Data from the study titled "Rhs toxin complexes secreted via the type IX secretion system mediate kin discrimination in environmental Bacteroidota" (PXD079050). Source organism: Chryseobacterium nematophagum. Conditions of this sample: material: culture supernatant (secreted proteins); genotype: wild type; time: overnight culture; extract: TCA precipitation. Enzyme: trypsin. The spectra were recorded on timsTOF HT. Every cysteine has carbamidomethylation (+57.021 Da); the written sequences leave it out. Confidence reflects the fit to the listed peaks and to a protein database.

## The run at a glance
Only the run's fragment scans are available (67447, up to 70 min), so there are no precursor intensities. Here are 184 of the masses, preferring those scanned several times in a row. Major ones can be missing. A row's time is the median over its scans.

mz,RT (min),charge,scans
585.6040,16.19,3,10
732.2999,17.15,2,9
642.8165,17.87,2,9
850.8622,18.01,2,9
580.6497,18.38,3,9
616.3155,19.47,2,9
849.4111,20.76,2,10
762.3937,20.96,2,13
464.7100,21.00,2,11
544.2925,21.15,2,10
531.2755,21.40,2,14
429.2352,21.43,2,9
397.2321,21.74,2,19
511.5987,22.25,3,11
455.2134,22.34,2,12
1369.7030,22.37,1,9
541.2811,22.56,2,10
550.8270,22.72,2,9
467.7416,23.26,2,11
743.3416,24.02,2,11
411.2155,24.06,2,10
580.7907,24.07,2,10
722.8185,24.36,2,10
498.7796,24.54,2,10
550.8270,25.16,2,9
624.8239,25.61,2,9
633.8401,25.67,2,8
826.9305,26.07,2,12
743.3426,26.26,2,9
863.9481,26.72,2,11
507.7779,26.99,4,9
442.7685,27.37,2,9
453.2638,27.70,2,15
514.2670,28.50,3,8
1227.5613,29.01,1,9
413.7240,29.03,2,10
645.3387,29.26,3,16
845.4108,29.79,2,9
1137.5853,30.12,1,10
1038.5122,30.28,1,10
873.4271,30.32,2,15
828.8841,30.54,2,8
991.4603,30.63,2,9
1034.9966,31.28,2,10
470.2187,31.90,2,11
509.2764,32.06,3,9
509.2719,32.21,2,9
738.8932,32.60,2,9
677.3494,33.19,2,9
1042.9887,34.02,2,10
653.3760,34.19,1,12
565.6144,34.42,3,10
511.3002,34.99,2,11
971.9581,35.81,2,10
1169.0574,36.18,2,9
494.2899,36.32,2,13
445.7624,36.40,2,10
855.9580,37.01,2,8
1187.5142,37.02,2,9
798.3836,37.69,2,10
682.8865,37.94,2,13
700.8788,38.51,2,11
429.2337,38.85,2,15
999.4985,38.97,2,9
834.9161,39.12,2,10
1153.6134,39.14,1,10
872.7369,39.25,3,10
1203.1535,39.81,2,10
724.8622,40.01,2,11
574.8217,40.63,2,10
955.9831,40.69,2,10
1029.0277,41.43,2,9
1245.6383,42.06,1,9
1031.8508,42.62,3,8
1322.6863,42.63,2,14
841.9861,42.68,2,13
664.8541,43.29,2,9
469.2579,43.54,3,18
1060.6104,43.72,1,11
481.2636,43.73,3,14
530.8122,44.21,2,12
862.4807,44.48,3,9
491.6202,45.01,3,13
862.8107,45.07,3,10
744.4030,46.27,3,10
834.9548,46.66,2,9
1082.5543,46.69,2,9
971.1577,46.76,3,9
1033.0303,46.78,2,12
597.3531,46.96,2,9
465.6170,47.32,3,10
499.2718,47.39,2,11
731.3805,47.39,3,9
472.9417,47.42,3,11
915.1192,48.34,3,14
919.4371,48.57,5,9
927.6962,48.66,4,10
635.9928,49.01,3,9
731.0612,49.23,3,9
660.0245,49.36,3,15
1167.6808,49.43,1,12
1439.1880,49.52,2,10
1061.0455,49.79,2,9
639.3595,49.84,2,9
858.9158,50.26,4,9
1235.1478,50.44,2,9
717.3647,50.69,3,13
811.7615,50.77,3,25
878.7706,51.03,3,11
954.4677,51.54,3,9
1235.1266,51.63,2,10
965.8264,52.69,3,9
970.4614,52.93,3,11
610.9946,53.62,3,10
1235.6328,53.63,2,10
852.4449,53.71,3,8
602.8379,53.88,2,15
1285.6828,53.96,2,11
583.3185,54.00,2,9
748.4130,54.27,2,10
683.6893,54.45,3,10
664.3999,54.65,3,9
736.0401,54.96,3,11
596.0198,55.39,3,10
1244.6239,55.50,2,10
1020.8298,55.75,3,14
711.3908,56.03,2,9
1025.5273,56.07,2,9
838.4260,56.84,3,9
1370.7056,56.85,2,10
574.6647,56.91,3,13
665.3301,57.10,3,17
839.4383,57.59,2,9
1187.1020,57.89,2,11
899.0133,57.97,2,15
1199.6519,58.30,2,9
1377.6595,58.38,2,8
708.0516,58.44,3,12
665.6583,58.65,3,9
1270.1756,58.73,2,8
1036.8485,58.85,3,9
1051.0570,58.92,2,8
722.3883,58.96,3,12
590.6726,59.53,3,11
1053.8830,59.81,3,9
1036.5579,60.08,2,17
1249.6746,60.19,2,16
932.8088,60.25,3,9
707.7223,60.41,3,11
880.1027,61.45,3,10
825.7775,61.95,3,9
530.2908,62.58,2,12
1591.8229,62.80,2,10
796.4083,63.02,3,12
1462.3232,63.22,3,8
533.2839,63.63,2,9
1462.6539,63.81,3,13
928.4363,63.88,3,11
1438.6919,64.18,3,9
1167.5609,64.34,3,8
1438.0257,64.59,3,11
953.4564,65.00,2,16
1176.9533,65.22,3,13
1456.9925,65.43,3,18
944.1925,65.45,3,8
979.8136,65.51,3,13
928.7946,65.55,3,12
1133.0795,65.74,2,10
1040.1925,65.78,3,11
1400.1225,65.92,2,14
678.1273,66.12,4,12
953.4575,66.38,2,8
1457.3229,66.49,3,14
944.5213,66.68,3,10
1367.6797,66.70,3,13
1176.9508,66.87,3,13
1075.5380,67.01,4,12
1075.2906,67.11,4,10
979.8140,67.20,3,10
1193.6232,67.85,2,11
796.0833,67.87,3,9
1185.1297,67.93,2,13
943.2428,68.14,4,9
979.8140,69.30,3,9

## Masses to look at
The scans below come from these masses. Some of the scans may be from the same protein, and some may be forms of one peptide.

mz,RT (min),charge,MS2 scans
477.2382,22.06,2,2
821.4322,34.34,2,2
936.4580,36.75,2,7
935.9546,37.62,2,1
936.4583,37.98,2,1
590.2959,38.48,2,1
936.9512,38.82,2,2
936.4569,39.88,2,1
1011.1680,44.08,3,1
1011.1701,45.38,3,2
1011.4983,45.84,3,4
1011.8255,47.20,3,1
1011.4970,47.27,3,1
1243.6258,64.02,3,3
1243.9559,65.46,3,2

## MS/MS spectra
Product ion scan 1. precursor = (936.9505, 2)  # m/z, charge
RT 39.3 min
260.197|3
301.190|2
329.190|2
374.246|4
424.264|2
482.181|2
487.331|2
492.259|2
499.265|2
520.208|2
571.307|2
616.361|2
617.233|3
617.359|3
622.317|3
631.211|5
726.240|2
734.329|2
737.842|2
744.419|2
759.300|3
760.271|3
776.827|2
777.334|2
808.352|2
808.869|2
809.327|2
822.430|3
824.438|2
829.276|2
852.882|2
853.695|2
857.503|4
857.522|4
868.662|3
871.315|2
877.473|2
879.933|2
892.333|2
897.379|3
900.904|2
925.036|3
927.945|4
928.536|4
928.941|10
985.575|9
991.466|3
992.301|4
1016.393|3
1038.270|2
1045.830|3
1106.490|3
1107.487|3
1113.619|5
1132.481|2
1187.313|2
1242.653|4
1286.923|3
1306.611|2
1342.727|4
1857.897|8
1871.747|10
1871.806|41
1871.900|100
Ranked matches:
1. NDN[Deamidated]GQTEQGALQQ[Deamidated]LNIK: less likely
2. NDN[Deamidated]GQTEQGALQQLN[Deamidated]IK: less likely
3. NDNGQ[Deamidated]TEQGALQQ[Deamidated]LNIK: less likely
4. NDNGQ[Deamidated]TEQGALQQLN[Deamidated]IK: less likely
Too few site-determining ions to place the modification firmly.
Protein: Right-handed parallel beta-helix repeat-containing protein (D1632_18045, A0A3M7L648)
Matched peaks under the best match: 260.197 y2, 374.246 y3, 487.331 y4, 616.361 y5, 744.419 y6, 760.271 b7, 822.430 y15^2, 857.503 y7, 871.315 b8-NH3, 879.933 y16^2, 927.945 prec-H2O^2, 928.536 y8, 985.575 y9, 1016.393 b10, 1113.619 y10, 1242.653 y11

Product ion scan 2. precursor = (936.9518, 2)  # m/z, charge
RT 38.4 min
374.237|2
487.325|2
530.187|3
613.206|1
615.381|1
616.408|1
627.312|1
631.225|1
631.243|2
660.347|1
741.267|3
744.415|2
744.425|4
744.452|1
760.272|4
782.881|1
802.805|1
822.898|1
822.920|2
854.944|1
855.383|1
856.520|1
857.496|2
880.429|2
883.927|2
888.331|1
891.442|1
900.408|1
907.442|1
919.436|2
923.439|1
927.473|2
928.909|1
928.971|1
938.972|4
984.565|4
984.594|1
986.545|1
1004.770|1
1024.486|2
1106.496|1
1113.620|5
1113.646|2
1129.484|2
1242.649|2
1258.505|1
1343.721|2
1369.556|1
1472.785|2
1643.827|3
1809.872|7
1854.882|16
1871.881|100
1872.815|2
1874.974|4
Ranked matches:
1. NDN[Deamidated]GQTEQGALQ[Deamidated]QLNIK: more likely than not
2. NDNGQ[Deamidated]TEQGALQ[Deamidated]QLNIK: less likely
3. N[Deamidated]DNGQTEQGALQ[Deamidated]QLNIK: less likely
Too few site-determining ions to place the modification firmly.
Protein: Right-handed parallel beta-helix repeat-containing protein (D1632_18045, A0A3M7L648)
Matched peaks under the best match: 374.237 y3, 487.325 y4, 530.187 b5, 615.381 y5, 631.225 b6, 744.425 y6, 760.272 b7, 857.496 y7, 888.331 b8, 1113.620 y10, 1129.484 b11, 1242.649 y11, 1258.505 b12, 1343.721 y12, 1369.556 b13-NH3, 1643.827 y15

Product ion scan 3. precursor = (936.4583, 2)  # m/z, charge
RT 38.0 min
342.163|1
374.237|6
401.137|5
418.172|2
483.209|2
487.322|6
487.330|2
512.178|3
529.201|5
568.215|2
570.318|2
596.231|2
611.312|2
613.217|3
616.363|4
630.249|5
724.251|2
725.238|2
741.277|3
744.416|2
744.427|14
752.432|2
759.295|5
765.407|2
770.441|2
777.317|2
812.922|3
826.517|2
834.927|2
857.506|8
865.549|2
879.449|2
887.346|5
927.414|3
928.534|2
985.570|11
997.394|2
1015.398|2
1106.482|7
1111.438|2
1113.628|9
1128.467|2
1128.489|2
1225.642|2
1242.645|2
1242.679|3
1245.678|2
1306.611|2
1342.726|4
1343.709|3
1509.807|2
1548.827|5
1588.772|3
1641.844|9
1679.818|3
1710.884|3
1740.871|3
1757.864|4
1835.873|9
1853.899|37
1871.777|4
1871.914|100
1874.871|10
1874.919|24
Ranked matches:
1. NDNGQTEQGALQQ[Deamidated]LNIK: highly likely
Protein: Right-handed parallel beta-helix repeat-containing protein (D1632_18045, A0A3M7L648)
Matched peaks: 374.237 y3, 401.137 b4, 487.322 y4, 512.178 b5-NH3, 529.201 b5, 613.217 b6-NH3, 616.363 y5, 630.249 b6, 741.277 b7-H2O, 744.427 y6, 759.295 b7, 812.922 y15-H2O^2, 857.506 y7, 879.449 y16^2, 887.346 b8, 928.534 y8, 985.570 y9, 997.394 b10-H2O, 1015.398 b10, 1113.628 y10, 1128.489 b11, 1225.642 y11-NH3, 1242.679 y11, 1343.709 y12, 1740.871 y16-NH3, 1757.864 y16, 1871.914 prec

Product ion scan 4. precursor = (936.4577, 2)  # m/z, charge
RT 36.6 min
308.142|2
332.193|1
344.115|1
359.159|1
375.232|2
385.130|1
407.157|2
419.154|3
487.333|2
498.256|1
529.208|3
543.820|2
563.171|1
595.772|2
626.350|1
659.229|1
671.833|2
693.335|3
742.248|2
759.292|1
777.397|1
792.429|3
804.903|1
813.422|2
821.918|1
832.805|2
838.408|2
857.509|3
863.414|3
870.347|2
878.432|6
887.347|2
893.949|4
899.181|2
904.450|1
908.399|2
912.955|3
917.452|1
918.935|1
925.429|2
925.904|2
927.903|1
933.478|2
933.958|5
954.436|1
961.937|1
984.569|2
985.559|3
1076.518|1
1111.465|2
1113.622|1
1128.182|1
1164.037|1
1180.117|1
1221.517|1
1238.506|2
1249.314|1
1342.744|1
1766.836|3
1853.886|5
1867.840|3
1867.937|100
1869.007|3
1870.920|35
Ranked matches:
1. NDNGQTEQGALQ[Deamidated]QLNIK: less likely
2. NDNGQTEQGALQQ[Deamidated]LNIK: less likely
3. NDNGQTEQGALQQLN[Deamidated]IK: less likely
Too few site-determining ions to place the modification firmly.
Protein: Right-handed parallel beta-helix repeat-containing protein (D1632_18045, A0A3M7L648), if the peptide is right
Matched peaks under the best match: 344.115 b3, 487.333 y4, 529.208 b5, 759.292 b7, 813.422 y15-NH3^2, 821.918 y15^2, 857.509 y7, 887.347 b8, 985.559 y9, 1111.465 b11-NH3, 1113.622 y10

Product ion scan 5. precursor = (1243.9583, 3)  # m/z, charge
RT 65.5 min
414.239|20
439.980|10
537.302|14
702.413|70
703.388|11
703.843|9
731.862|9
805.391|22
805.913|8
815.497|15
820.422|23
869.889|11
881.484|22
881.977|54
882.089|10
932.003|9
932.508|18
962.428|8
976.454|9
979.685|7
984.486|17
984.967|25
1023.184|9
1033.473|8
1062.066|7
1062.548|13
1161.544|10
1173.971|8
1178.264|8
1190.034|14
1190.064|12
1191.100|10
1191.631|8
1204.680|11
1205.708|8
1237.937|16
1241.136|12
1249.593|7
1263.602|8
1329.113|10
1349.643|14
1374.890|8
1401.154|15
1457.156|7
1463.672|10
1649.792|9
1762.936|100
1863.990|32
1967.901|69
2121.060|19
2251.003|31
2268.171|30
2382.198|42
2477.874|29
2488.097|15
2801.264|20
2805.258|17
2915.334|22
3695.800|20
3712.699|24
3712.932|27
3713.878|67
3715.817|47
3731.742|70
Ranked matches:
1. NSIVYSDRENAVNFEQTPGQ[Deamidated]QFEFLIQNSLLK: about even
2. NSIVYSDRENAVNFEQTPGQQ[Deamidated]FEFLIQNSLLK: about even
Too few site-determining ions to place the modification firmly.
Protein: Right-handed parallel beta-helix repeat-containing protein (D1632_18045, A0A3M7L648)
Matched peaks under the best match: 414.239 b4, 702.413 y6, 731.862 b13^2, 805.391 b14^2, 815.497 y7, 869.889 b15^2, 881.977 y15^2, 932.508 y16^2, 1190.034 b21^2, 1204.680 y10, 1237.937 prec-H2O^3, 1241.136 y21^2, 1249.593 b11, 1263.602 b22^2, 1649.792 y28-H2O^2, 1762.936 y15, 1863.990 y16, 1967.901 b17, 2121.060 y18, 2251.003 b20, 2268.171 y19, 2382.198 y20, 2915.334 b25

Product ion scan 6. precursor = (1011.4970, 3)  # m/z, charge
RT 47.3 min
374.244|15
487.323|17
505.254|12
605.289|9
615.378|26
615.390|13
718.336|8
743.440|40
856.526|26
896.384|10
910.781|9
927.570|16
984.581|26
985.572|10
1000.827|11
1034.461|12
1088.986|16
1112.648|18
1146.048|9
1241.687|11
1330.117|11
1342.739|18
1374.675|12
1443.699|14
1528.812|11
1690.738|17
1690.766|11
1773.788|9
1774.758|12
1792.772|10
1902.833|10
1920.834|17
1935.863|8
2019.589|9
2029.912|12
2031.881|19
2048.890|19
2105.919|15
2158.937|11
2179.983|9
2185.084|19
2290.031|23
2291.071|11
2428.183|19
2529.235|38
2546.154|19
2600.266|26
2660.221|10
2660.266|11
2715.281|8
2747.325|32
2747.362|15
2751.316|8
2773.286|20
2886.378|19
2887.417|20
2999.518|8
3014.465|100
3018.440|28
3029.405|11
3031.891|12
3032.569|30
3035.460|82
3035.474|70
Ranked matches:
1. N[Deamidated]GIFATNEWKNDNGQTEQGALQQLNIK: highly likely
Protein: Right-handed parallel beta-helix repeat-containing protein (D1632_18045, A0A3M7L648)
Matched peaks: 374.244 y3, 487.323 y4, 605.289 b6, 615.378 y5, 743.440 y6, 856.526 y7, 896.384 b16^2, 927.570 y8, 984.581 y9, 1034.461 b9, 1088.986 b20^2, 1112.648 y10, 1241.687 y11, 1330.117 b24^2, 1342.739 y12, 1443.699 b26^2, 1690.738 b15, 1773.788 b16-H2O, 1774.758 b16-NH3, 1902.833 b17-H2O, 1920.834 b17, 2031.881 b18-NH3, 2048.890 b18, 2105.919 b19, 2158.937 b20-H2O, 2185.084 y19, 2290.031 b21, 2428.183 y21, 2529.235 y22, 2546.154 b23, 2600.266 y23, 2747.325 y24, 2773.286 b25, 2886.378 b26

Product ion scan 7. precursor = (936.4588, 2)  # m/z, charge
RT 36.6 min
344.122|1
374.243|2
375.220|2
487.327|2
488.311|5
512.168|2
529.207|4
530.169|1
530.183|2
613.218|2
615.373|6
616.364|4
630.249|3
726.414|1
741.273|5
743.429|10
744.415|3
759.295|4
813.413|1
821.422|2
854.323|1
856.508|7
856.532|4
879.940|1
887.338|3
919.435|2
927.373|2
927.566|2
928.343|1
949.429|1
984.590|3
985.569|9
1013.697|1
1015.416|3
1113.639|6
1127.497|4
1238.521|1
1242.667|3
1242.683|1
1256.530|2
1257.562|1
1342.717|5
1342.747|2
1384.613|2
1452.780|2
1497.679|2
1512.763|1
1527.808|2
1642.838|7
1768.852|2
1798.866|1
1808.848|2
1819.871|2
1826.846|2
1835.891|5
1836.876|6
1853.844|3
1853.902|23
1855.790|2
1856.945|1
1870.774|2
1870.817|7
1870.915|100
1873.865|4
Ranked matches:
1. NDNGQTEQGALQQLN[Deamidated]IK: less likely
2. NDNGQTEQGALQQLNIK via the M+1 peak: less likely
3. NDNGQTEQ[Deamidated]GALQQLNIK: less likely
4. NDNGQTEQGALQQ[Deamidated]LNIK: less likely
Protein: Right-handed parallel beta-helix repeat-containing protein (D1632_18045, A0A3M7L648)
Matched peaks under the best match: 344.122 b3, 375.220 y3, 488.311 y4, 512.168 b5-NH3, 529.207 b5, 613.218 b6-NH3, 616.364 y5, 630.249 b6, 741.273 b7-H2O, 744.415 y6, 759.295 b7, 813.413 y15-NH3^2, 887.338 b8, 985.569 y9, 1015.416 b10, 1113.639 y10, 1238.521 b12-H2O, 1242.667 y11, 1256.530 b12, 1384.613 b13, 1497.679 b14, 1642.838 y15

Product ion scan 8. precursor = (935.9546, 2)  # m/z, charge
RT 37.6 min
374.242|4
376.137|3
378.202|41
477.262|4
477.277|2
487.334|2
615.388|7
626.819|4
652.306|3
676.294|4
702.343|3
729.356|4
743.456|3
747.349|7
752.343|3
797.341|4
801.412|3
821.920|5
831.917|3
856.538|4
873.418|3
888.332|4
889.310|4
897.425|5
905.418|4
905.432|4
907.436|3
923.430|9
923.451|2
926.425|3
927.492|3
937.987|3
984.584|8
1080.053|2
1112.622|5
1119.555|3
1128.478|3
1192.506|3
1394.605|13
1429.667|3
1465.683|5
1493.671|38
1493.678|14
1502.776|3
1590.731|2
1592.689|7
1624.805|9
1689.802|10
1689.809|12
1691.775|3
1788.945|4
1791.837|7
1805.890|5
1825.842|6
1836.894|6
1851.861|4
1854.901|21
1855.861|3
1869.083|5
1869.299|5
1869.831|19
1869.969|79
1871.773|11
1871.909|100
Relative to scan 3, the neutral mass is about 1.01 Da lighter. The peaks in common include that scan's b11 and y3. Moved by the same mass: that scan's y9 to 984.584, y10 to 1112.622.
Ranked matches:
1. NDNGQTEQGALQQLNIK: highly likely
Protein: Right-handed parallel beta-helix repeat-containing protein (D1632_18045, A0A3M7L648)
Matched peaks: 374.242 y3, 615.388 y5, 856.538 y7, 984.584 y9, 1112.622 y10, 1128.478 b11, 1624.805 y15-NH3

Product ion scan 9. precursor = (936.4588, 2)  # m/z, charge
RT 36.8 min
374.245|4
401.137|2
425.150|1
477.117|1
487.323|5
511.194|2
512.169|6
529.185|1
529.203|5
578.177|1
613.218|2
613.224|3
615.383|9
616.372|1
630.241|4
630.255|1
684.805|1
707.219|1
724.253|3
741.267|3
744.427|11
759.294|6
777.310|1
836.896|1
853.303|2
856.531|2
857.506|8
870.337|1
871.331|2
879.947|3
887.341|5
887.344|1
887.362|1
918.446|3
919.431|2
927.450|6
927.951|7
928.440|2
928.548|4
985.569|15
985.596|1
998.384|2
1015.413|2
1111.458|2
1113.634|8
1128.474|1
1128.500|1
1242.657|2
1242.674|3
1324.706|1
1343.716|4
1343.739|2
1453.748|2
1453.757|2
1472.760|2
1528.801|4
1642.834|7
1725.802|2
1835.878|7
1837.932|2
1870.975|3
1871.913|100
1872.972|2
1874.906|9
Same precursor as scan 3. A modification may sit on another residue here, which would move the fragments between the two sites. Recurring here: that scan's y4, y6, y7, y8, y9, y10, y11 and y12.
Ranked matches:
1. NDNGQTEQGALQ[Deamidated]QLNIK: more likely than not
2. NDNGQTEQGALQQ[Deamidated]LNIK: less likely
Too few site-determining ions to place the modification firmly.
Protein: Right-handed parallel beta-helix repeat-containing protein (D1632_18045, A0A3M7L648)
Matched peaks under the best match: 374.245 y3, 401.137 b4, 487.323 y4, 511.194 b5-H2O, 512.169 b5-NH3, 529.203 b5, 613.218 b6-NH3, 615.383 y5, 630.241 b6, 741.267 b7-H2O, 744.427 y6, 759.294 b7, 857.506 y7, 870.337 b8-NH3, 887.344 b8, 927.450 prec-H2O^2, 927.951 prec-NH3^2, 928.548 y8, 985.569 y9, 998.384 b10-NH3, 1015.413 b10, 1111.458 b11-NH3, 1113.634 y10, 1128.500 b11, 1242.674 y11, 1343.716 y12, 1453.757 y13-H2O, 1528.801 y14, 1642.834 y15, 1725.802 b16, 1871.913 prec

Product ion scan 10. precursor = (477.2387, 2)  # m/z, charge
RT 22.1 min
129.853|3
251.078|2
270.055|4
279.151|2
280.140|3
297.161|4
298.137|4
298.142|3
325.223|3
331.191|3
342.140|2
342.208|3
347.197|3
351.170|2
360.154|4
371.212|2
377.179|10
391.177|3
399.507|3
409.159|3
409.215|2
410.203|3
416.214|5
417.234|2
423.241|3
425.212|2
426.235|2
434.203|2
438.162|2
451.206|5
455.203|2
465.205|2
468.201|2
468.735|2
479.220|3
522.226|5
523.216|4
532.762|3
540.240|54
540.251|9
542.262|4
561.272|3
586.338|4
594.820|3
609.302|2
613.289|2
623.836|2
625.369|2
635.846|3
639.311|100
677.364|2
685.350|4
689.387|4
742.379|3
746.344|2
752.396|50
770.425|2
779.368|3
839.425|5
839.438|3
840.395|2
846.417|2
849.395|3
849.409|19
Ranked matches:
1. NSIVYSDR: almost certain
Protein: Right-handed parallel beta-helix repeat-containing protein (D1632_18045, A0A3M7L648)
Matched peaks: 297.161 b3-H2O, 298.137 b3-NH3, 360.154 y3-NH3, 377.179 y3, 522.226 y4-H2O, 523.216 y4-NH3, 540.240 y4, 639.311 y5, 752.396 y6, 779.368 b7, 839.425 y7

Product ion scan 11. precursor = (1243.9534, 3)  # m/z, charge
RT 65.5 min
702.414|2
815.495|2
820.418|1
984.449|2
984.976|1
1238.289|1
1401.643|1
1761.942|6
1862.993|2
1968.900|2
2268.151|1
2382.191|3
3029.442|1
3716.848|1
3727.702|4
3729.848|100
Ranked matches:
1. NSIVYSDRENAVNFEQ[Deamidated]TPGQQFEFLIQNSLLK: about even
2. NSIVYSDRENAVN[Deamidated]FEQTPGQQFEFLIQNSLLK: less likely
Too few site-determining ions to place the modification firmly.
Protein: Right-handed parallel beta-helix repeat-containing protein (D1632_18045, A0A3M7L648), if the peptide is right
Matched peaks under the best match: 702.414 y6, 815.495 y7, 1238.289 prec-NH3^3, 1401.643 b24^2, 1761.942 y15, 1862.993 y16, 1968.900 b17, 2268.151 y19, 2382.191 y20, 3729.848 prec

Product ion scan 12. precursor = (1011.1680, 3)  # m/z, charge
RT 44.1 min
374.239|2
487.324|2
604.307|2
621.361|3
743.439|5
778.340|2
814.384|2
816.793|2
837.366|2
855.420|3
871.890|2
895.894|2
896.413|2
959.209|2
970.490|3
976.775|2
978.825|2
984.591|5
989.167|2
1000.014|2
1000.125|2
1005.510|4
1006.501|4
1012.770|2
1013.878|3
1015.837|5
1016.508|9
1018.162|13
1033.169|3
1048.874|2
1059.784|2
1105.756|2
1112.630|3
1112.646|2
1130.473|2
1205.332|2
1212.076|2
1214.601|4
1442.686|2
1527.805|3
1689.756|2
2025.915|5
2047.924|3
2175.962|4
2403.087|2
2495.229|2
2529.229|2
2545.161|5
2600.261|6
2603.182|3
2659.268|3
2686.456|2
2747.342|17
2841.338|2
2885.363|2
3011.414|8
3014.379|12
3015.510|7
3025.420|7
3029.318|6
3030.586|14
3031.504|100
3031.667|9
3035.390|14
Relative to scan 6, this peptide measures about 0.99 Da lighter. Shared peaks include that scan's y3, y4, y6, y9, y10, y22, y23 and y24. Moved by the same mass, divided by the ion's charge: scan 6's b6 to 604.307, b15 to 1689.756, b16^2 to 895.894, b18 to 2047.924, b23 to 2545.161.
Ranked matches:
1. NGIFATNEWKNDNGQTEQGALQQLNIK: almost certain
Protein: Right-handed parallel beta-helix repeat-containing protein (D1632_18045, A0A3M7L648)
Matched peaks: 374.239 y3, 487.324 y4, 604.307 b6, 743.439 y6, 895.894 b16^2, 984.591 y9, 1000.014 y18^2, 1112.646 y10, 1214.601 y21^2, 1527.805 y14, 1689.756 b15, 2047.924 b18, 2175.962 b20, 2529.229 y22, 2545.161 b23, 2600.261 y23, 2747.342 y24, 2885.363 b26

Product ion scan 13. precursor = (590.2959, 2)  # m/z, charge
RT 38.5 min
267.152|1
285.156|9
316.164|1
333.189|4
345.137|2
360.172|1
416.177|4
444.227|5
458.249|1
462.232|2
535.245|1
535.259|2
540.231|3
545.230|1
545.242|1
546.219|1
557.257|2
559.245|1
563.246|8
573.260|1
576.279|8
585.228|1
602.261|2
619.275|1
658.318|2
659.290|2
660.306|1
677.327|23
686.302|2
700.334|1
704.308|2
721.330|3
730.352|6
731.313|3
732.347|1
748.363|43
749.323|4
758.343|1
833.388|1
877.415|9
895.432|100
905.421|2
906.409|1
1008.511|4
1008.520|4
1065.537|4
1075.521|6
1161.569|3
Compared with scan 12, the neutral mass is about 1851.90 Da lighter. Shifted by that mass: scan 12's y22 to 677.327 (y5 here), y23 to 748.363 (y6 here), y24 to 895.432 (y7 here).
Ranked matches:
1. NGIFATNEWK: almost certain
Protein: Right-handed parallel beta-helix repeat-containing protein (D1632_18045, A0A3M7L648)
Matched peaks: 285.156 b3, 316.164 y2-NH3, 333.189 y2, 416.177 internal ATNE, 444.227 y3-H2O, 462.232 y3, 576.279 y4, 660.306 y5-NH3, 677.327 y5, 730.352 y6-H2O, 748.363 y6, 877.415 y7-H2O, 895.432 y7, 1008.511 y8, 1065.537 y9

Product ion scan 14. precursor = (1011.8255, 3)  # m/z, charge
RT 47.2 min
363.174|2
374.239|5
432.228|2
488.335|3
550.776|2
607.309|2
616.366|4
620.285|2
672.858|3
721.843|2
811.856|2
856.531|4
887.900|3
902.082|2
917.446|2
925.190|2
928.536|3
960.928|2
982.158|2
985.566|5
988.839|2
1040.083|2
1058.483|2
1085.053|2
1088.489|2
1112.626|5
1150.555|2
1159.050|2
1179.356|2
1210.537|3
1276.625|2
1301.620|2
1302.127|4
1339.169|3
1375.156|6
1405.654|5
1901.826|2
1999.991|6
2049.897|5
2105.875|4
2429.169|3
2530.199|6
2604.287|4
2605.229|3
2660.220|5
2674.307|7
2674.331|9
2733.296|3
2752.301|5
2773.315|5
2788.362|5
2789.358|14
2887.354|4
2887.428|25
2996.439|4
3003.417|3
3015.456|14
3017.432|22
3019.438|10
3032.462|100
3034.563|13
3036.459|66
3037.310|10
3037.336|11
Ranked matches:
1. NGIFATNEWKNDN[Deamidated]GQTEQGALQQ[Deamidated]LNIK: less likely
2. NGIFATN[Deamidated]EWKNDNGQTEQGALQQ[Deamidated]LNIK: less likely
3. NGIFATNEWKNDNGQTEQ[Deamidated]GALQQ[Deamidated]LNIK: less likely
4. NGIFATNEWKNDNGQ[Deamidated]TEQGALQQ[Deamidated]LNIK: less likely
Too few site-determining ions to place the modification firmly.
Protein: Right-handed parallel beta-helix repeat-containing protein (D1632_18045, A0A3M7L648), if the peptide is right
Matched peaks under the best match: 374.239 y3, 432.228 b4, 616.366 y5, 960.928 b17^2, 985.566 y9, 1301.620 y23^2, 1302.127 y23^2 13C, 1375.156 y24^2, 2660.220 b24, 2887.354 b26

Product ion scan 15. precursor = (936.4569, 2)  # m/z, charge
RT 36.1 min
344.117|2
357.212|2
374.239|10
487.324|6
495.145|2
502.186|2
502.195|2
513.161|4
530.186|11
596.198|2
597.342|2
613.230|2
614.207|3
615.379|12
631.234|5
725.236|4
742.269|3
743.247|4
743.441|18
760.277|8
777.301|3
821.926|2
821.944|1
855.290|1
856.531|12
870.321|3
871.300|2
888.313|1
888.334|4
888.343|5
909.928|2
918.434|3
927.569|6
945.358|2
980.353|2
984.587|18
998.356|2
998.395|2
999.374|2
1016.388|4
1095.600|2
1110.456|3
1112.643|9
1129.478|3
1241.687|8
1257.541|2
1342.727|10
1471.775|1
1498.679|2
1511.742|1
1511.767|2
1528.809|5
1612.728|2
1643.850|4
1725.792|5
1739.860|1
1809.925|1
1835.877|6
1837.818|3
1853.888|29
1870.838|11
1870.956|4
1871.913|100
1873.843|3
Compared with scan 8, the neutral mass is about 1.00 Da heavier. Recurring here: that scan's y3, y5, y7, y9 and y10. Moved by the same mass: scan 8's b11 to 1129.478.
Ranked matches:
1. NDNGQ[Deamidated]TEQGALQQLNIK: highly likely
Protein: Right-handed parallel beta-helix repeat-containing protein (D1632_18045, A0A3M7L648)
Matched peaks: 344.117 b3, 357.212 y3-NH3, 374.239 y3, 487.324 y4, 502.186 a5, 513.161 b5-NH3, 530.186 b5, 613.230 b6-H2O, 614.207 b6-NH3, 615.379 y5, 631.234 b6, 742.269 b7-H2O, 743.247 b7-NH3, 743.441 y6, 760.277 b7, 821.926 y15^2, 856.531 y7, 870.321 b8-H2O, 871.300 b8-NH3, 888.334 b8, 927.569 y8, 945.358 b9, 984.587 y9, 998.395 b10-H2O, 999.374 b10-NH3, 1016.388 b10, 1112.643 y10, 1129.478 b11, 1241.687 y11, 1257.541 b12, 1342.727 y12, 1471.775 y13, 1498.679 b14, 1511.767 y14-NH3, 1528.809 y14, 1612.728 b15, 1725.792 b16, 1739.860 y16-H2O, 1871.913 prec

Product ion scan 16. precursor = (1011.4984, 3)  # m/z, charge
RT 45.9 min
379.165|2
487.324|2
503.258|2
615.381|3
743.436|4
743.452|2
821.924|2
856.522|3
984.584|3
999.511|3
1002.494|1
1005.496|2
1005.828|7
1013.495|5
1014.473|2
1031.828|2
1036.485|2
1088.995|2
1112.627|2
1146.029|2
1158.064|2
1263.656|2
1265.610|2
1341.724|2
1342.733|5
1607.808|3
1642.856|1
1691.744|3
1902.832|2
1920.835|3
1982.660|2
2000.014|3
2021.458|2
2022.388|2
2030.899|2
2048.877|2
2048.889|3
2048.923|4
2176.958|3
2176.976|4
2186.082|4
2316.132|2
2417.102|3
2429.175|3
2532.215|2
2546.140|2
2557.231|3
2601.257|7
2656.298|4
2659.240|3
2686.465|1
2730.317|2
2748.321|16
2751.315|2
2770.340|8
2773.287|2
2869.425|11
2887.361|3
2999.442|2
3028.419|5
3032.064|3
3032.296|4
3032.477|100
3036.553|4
The same precursor as scan 6. A modification may sit on another residue here, which would move the fragments between the two sites. Shared peaks include scan 6's b25, y4, y5, y6, y7, y9, y10 and y12.
Ranked matches:
1. NGIFATNEWKNDN[Deamidated]GQTEQGALQQLNIK: more likely than not
2. NGIFATNEWKNDNGQ[Deamidated]TEQGALQQLNIK: less likely
Too few site-determining ions to place the modification firmly.
Protein: Right-handed parallel beta-helix repeat-containing protein (D1632_18045, A0A3M7L648)
Matched peaks under the best match: 487.324 y4, 503.258 b5, 615.381 y5, 743.436 y6, 821.924 y15^2, 856.522 y7, 984.584 y9, 1005.496 prec-H2O^3, 1005.828 prec-NH3^3, 1112.627 y10, 1158.064 y20^2, 1265.610 y22^2, 1342.733 y12, 1642.856 y15, 1902.832 b17-H2O, 1920.835 b17, 2000.014 y18, 2030.899 b18-H2O, 2048.889 b18, 2176.958 b20, 2186.082 y19, 2429.175 y21, 2546.140 b23, 2601.257 y23, 2659.240 b24, 2730.317 y24-H2O, 2748.321 y24, 2773.287 b25, 3032.477 prec

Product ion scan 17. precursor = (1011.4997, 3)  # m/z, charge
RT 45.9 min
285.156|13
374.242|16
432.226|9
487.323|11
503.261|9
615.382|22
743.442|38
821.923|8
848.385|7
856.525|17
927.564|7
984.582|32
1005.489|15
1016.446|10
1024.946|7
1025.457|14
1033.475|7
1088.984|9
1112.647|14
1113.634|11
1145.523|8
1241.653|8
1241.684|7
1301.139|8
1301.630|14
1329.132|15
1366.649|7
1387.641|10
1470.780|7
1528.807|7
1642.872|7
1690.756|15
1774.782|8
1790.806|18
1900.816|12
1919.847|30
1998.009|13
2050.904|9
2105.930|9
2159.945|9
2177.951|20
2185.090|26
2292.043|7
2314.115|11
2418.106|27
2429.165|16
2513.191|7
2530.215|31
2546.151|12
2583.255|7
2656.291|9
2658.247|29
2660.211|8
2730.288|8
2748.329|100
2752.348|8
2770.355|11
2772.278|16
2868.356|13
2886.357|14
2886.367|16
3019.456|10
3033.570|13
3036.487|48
The same precursor as scan 6. A modification may sit on another residue here, which would move the fragments between the two sites. The peaks in common include scan 6's y4, y5, y6, y7, y8, y9, y10 and y11.
Ranked matches:
1. NGIFATNEWKNDN[Deamidated]GQTEQGALQQLNIK: about even
2. NGIFATNEWKNDNGQ[Deamidated]TEQGALQQLNIK: less likely
Too few site-determining ions to place the modification firmly.
Protein: Right-handed parallel beta-helix repeat-containing protein (D1632_18045, A0A3M7L648)
Matched peaks under the best match: 285.156 b3, 374.242 y3, 432.226 b4, 487.323 y4, 503.261 b5, 615.382 y5, 743.442 y6, 821.923 y15^2, 856.525 y7, 927.564 y8, 984.582 y9, 1005.489 prec-H2O^3, 1016.446 b9-NH3, 1024.946 b18^2, 1025.457 b18^2 13C, 1033.475 b9, 1088.984 b20^2, 1112.647 y10, 1145.523 b21^2, 1241.684 y11, 1301.139 y23^2, 1301.630 y23^2 13C, 1470.780 y13, 1690.756 b15, 1774.782 b16-NH3, 2105.930 b19, 2159.945 b20-NH3, 2418.106 b22, 2429.165 y21, 2513.191 y22-NH3, 2530.215 y22, 2546.151 b23, 2583.255 y23-H2O, 2730.288 y24-H2O, 2748.329 y24, 2868.356 b26-H2O, 2886.367 b26

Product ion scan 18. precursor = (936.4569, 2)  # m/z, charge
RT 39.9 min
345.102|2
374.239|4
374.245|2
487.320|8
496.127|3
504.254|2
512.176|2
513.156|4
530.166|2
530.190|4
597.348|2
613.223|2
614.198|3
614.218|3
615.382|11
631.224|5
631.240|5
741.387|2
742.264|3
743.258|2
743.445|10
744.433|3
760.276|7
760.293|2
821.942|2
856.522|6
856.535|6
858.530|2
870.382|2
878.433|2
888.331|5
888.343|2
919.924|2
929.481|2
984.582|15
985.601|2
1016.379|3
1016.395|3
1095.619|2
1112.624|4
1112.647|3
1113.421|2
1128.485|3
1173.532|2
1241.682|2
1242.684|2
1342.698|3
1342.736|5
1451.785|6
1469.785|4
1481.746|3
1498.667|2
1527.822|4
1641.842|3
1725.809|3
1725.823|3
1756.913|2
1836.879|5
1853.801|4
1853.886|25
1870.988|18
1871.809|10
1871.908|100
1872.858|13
The same precursor as scan 15, but 4 min later. A modification may sit on another residue here, which would move the fragments between the two sites. Recurring here: scan 15's y4, y5, y6, y7, y9, y10, y11 and y12.
Ranked matches:
1. NDN[Deamidated]GQTEQGALQQLNIK: more likely than not
2. N[Deamidated]DNGQTEQGALQQLNIK: less likely
Too few site-determining ions to place the modification firmly.
Protein: Right-handed parallel beta-helix repeat-containing protein (D1632_18045, A0A3M7L648)
Matched peaks under the best match: 345.102 b3, 374.239 y3, 487.320 y4, 512.176 b5-H2O, 513.156 b5-NH3, 530.190 b5, 613.223 b6-H2O, 614.198 b6-NH3, 615.382 y5, 631.224 b6, 742.264 b7-H2O, 743.258 b7-NH3, 743.445 y6, 760.276 b7, 856.522 y7, 888.331 b8, 984.582 y9, 1016.395 b10, 1095.619 y10-NH3, 1112.647 y10, 1241.682 y11, 1242.684 y11 13C, 1342.736 y12, 1498.667 b14, 1527.822 y14, 1725.809 b16, 1871.908 prec

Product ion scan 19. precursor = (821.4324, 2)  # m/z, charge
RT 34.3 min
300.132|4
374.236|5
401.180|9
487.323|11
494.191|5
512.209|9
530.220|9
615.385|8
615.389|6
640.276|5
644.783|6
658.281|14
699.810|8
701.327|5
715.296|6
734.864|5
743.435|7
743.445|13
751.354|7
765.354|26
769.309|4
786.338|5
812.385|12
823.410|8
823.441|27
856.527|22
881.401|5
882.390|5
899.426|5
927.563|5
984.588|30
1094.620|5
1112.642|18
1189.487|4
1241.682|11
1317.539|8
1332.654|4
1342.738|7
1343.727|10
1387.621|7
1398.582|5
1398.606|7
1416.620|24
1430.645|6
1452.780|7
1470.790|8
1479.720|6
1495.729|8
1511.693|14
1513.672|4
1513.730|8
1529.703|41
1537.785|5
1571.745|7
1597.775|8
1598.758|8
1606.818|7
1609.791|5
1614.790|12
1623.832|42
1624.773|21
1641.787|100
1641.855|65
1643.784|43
Compared with scan 8, this peptide measures about 229.04 Da lighter. The peaks in common include scan 8's y3, y5, y7, y9 and y10. Shifted by that mass: scan 8's b11 to 899.426 (b9 here).
Ranked matches:
1. NGQTEQGALQQLNIK: almost certain
Protein: Right-handed parallel beta-helix repeat-containing protein (D1632_18045, A0A3M7L648)
Matched peaks: 300.132 b3, 374.236 y3, 401.180 b4, 487.323 y4, 512.209 b5-H2O, 530.220 b5, 615.385 y5, 640.276 b6-H2O, 658.281 b6, 715.296 b7, 743.445 y6, 769.309 b8-NH3, 786.338 b8, 856.527 y7, 881.401 b9-H2O, 882.390 b9-NH3, 899.426 b9, 927.563 y8, 984.588 y9, 1112.642 y10, 1241.682 y11, 1342.738 y12, 1452.780 y13-H2O, 1470.790 y13, 1495.729 b14, 1641.855 prec

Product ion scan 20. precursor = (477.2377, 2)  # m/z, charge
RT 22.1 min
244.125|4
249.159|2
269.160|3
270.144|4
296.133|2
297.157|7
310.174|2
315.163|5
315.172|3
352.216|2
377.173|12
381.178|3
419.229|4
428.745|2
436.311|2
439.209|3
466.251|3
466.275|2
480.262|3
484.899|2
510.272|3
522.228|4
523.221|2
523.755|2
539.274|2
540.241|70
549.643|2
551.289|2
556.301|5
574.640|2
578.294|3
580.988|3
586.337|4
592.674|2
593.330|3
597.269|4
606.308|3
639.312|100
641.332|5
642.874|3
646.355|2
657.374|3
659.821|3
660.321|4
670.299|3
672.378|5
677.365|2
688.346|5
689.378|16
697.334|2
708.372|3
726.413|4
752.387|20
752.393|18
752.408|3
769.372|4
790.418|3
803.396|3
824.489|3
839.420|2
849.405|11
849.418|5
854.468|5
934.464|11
The same precursor as scan 10 and at about the same time. Recurring here: that scan's y3, y4, y5, y6 and y7.
Ranked matches:
1. NSIVYSDR: almost certain
Protein: Right-handed parallel beta-helix repeat-containing protein (D1632_18045, A0A3M7L648)
Matched peaks: 297.157 b3-H2O, 315.163 b3, 377.173 y3, 522.228 y4-H2O, 523.221 y4-NH3, 540.241 y4, 639.312 y5, 752.393 y6, 839.420 y7

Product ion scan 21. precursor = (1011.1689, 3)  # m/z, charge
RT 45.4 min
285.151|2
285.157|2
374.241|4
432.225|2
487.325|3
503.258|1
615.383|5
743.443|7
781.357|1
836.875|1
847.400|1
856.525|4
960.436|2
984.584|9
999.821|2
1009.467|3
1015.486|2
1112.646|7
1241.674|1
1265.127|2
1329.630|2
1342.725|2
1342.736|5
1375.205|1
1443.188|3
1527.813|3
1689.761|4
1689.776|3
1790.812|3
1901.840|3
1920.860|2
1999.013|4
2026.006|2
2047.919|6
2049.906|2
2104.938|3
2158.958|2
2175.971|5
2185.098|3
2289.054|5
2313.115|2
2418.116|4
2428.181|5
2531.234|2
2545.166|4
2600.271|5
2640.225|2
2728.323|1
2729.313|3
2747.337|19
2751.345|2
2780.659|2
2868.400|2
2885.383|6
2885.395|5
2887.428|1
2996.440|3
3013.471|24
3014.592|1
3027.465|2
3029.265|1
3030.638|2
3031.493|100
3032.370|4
The same precursor as scan 12. Shared peaks include scan 12's y3, y4, y6, y9, y10, y14, y23 and y24.
Ranked matches:
1. NGIFATNEWKNDNGQTEQGALQQLNIK: almost certain
Protein: Right-handed parallel beta-helix repeat-containing protein (D1632_18045, A0A3M7L648)
Matched peaks: 285.157 b3, 374.241 y3, 432.225 b4, 487.325 y4, 503.258 b5, 615.383 y5, 743.443 y6, 781.357 b14^2, 836.875 b15-NH3^2, 847.400 b8, 856.525 y7, 960.436 b17^2, 984.584 y9, 1112.646 y10, 1241.674 y11, 1265.127 y22^2, 1329.630 b24^2, 1342.736 y12, 1443.188 b26^2, 1527.813 y14, 1689.761 b15, 1790.812 b16, 1901.840 b17-H2O, 1999.013 y18, 2047.919 b18, 2104.938 b19, 2158.958 b20-NH3, 2175.971 b20, 2185.098 y19, 2289.054 b21, 2428.181 y21, 2545.166 b23, 2600.271 y23, 2640.225 b24-H2O, 2729.313 y24-H2O, 2747.337 y24, 2885.383 b26, 3031.493 prec

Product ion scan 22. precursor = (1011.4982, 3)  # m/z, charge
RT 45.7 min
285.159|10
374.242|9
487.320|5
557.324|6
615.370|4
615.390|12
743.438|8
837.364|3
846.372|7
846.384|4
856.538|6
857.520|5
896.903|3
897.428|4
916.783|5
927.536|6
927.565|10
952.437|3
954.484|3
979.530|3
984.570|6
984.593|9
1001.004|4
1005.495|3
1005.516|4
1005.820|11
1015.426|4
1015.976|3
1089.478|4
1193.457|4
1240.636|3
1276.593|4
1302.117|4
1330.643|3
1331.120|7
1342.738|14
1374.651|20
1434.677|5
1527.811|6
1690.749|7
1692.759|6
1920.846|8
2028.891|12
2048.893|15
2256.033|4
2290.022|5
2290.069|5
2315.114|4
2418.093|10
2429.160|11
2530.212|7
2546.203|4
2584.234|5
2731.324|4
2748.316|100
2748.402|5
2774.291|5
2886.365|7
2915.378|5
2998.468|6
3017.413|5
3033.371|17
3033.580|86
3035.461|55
Ranked matches:
1. NGIFATNEWKN[Deamidated]DNGQTEQGALQQLNIK: about even
2. NGIFATNEWKNDN[Deamidated]GQTEQGALQQLNIK: less likely
3. NGIFATN[Deamidated]EWKNDNGQTEQGALQQLNIK: less likely
Too few site-determining ions to place the modification firmly.
Protein: Right-handed parallel beta-helix repeat-containing protein (D1632_18045, A0A3M7L648)
Matched peaks under the best match: 285.159 b3, 374.242 y3, 487.320 y4, 615.390 y5, 743.438 y6, 837.364 b15-NH3^2, 856.538 y7, 916.783 y24^3, 927.565 y8, 984.593 y9, 1005.495 prec-H2O^3, 1005.820 prec-NH3^3, 1276.593 b11, 1342.738 y12, 1374.651 y24^2, 1434.677 b26-H2O^2, 1527.811 y14, 1690.749 b15, 1920.846 b17, 2048.893 b18, 2290.022 b21, 2315.114 y20, 2418.093 b22, 2429.160 y21, 2530.212 y22, 2546.203 b23, 2584.234 y23-NH3, 2731.324 y24-NH3, 2748.316 y24, 2886.365 b26

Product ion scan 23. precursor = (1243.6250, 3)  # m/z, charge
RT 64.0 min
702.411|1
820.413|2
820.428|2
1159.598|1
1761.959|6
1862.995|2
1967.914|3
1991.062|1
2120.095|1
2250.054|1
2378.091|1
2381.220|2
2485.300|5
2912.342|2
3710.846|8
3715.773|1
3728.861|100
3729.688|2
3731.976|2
Ranked matches:
1. NSIVYSDRENAVNFEQTPGQQFEFLIQNSLLK: about even
2. NSIIYSDRDNAVNFEQTPGQQFEFLIQNSLLK: about even
The fragments do not clearly separate these candidates.
Protein: Right-handed parallel beta-helix repeat-containing protein (D1632_18045, A0A3M7L648), if the peptide is right
Matched peaks under the best match: 702.411 y6, 1761.959 y15, 1862.995 y16, 1967.914 b17, 1991.062 y17, 2120.095 y18, 2250.054 b20, 2378.091 b21, 2381.220 y20, 3728.861 prec

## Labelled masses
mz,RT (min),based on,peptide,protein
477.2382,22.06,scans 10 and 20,NSIVYSDR,Right-handed parallel beta-helix repeat-containing protein (A0A3M7L648)
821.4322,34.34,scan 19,NGQTEQGALQQLNIK,Right-handed parallel beta-helix repeat-containing protein (A0A3M7L648)
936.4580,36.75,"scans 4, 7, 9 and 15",NDNGQ[Deamidated]TEQGALQQLNIK,Right-handed parallel beta-helix repeat-containing protein (A0A3M7L648)
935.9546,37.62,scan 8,NDNGQTEQGALQQLNIK,Right-handed parallel beta-helix repeat-containing protein (A0A3M7L648)
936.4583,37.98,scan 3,NDNGQTEQGALQQ[Deamidated]LNIK,Right-handed parallel beta-helix repeat-containing protein (A0A3M7L648)
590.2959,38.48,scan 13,NGIFATNEWK,Right-handed parallel beta-helix repeat-containing protein (A0A3M7L648)
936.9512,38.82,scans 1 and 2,NDN[Deamidated]GQTEQGALQ[Deamidated]QLNIK (site uncertain),Right-handed parallel beta-helix repeat-containing protein (A0A3M7L648)
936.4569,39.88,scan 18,NDN[Deamidated]GQTEQGALQQLNIK (site uncertain),Right-handed parallel beta-helix repeat-containing protein (A0A3M7L648)
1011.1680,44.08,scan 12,NGIFATNEWKNDNGQTEQGALQQLNIK,Right-handed parallel beta-helix repeat-containing protein (A0A3M7L648)
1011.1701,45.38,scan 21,NGIFATNEWKNDNGQTEQGALQQLNIK,Right-handed parallel beta-helix repeat-containing protein (A0A3M7L648)
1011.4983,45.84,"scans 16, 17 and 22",NGIFATNEWKNDN[Deamidated]GQTEQGALQQLNIK (site uncertain),Right-handed parallel beta-helix repeat-containing protein (A0A3M7L648)
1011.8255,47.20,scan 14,NGIFATNEWKNDN[Deamidated]GQTEQGALQQ[Deamidated]LNIK (only a guess),"Right-handed parallel beta-helix repeat-containing protein (A0A3M7L648), if the peptide is right"
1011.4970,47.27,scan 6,N[Deamidated]GIFATNEWKNDNGQTEQGALQQLNIK,Right-handed parallel beta-helix repeat-containing protein (A0A3M7L648)
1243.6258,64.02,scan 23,NSIVYSDRENAVNFEQTPGQQFEFLIQNSLLK (only a guess),"Right-handed parallel beta-helix repeat-containing protein (A0A3M7L648), if the peptide is right"
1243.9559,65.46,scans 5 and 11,NSIVYSDRENAVNFEQTPGQ[Deamidated]QFEFLIQNSLLK (site uncertain),Right-handed parallel beta-helix repeat-containing protein (A0A3M7L648)

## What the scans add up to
- Scans 1, 2, 3, 5, 6, 7, 8, 9, 10, 12, 13, 15, 16, 17, 18, 19, 20, 21 and 22: 6 peptides of Right-handed parallel beta-helix repeat-containing protein (D1632_18045, A0A3M7L648). These scans cover residues 334-392 of its 469 residues. Scans 4, 11, 14 and 23 may belong here too.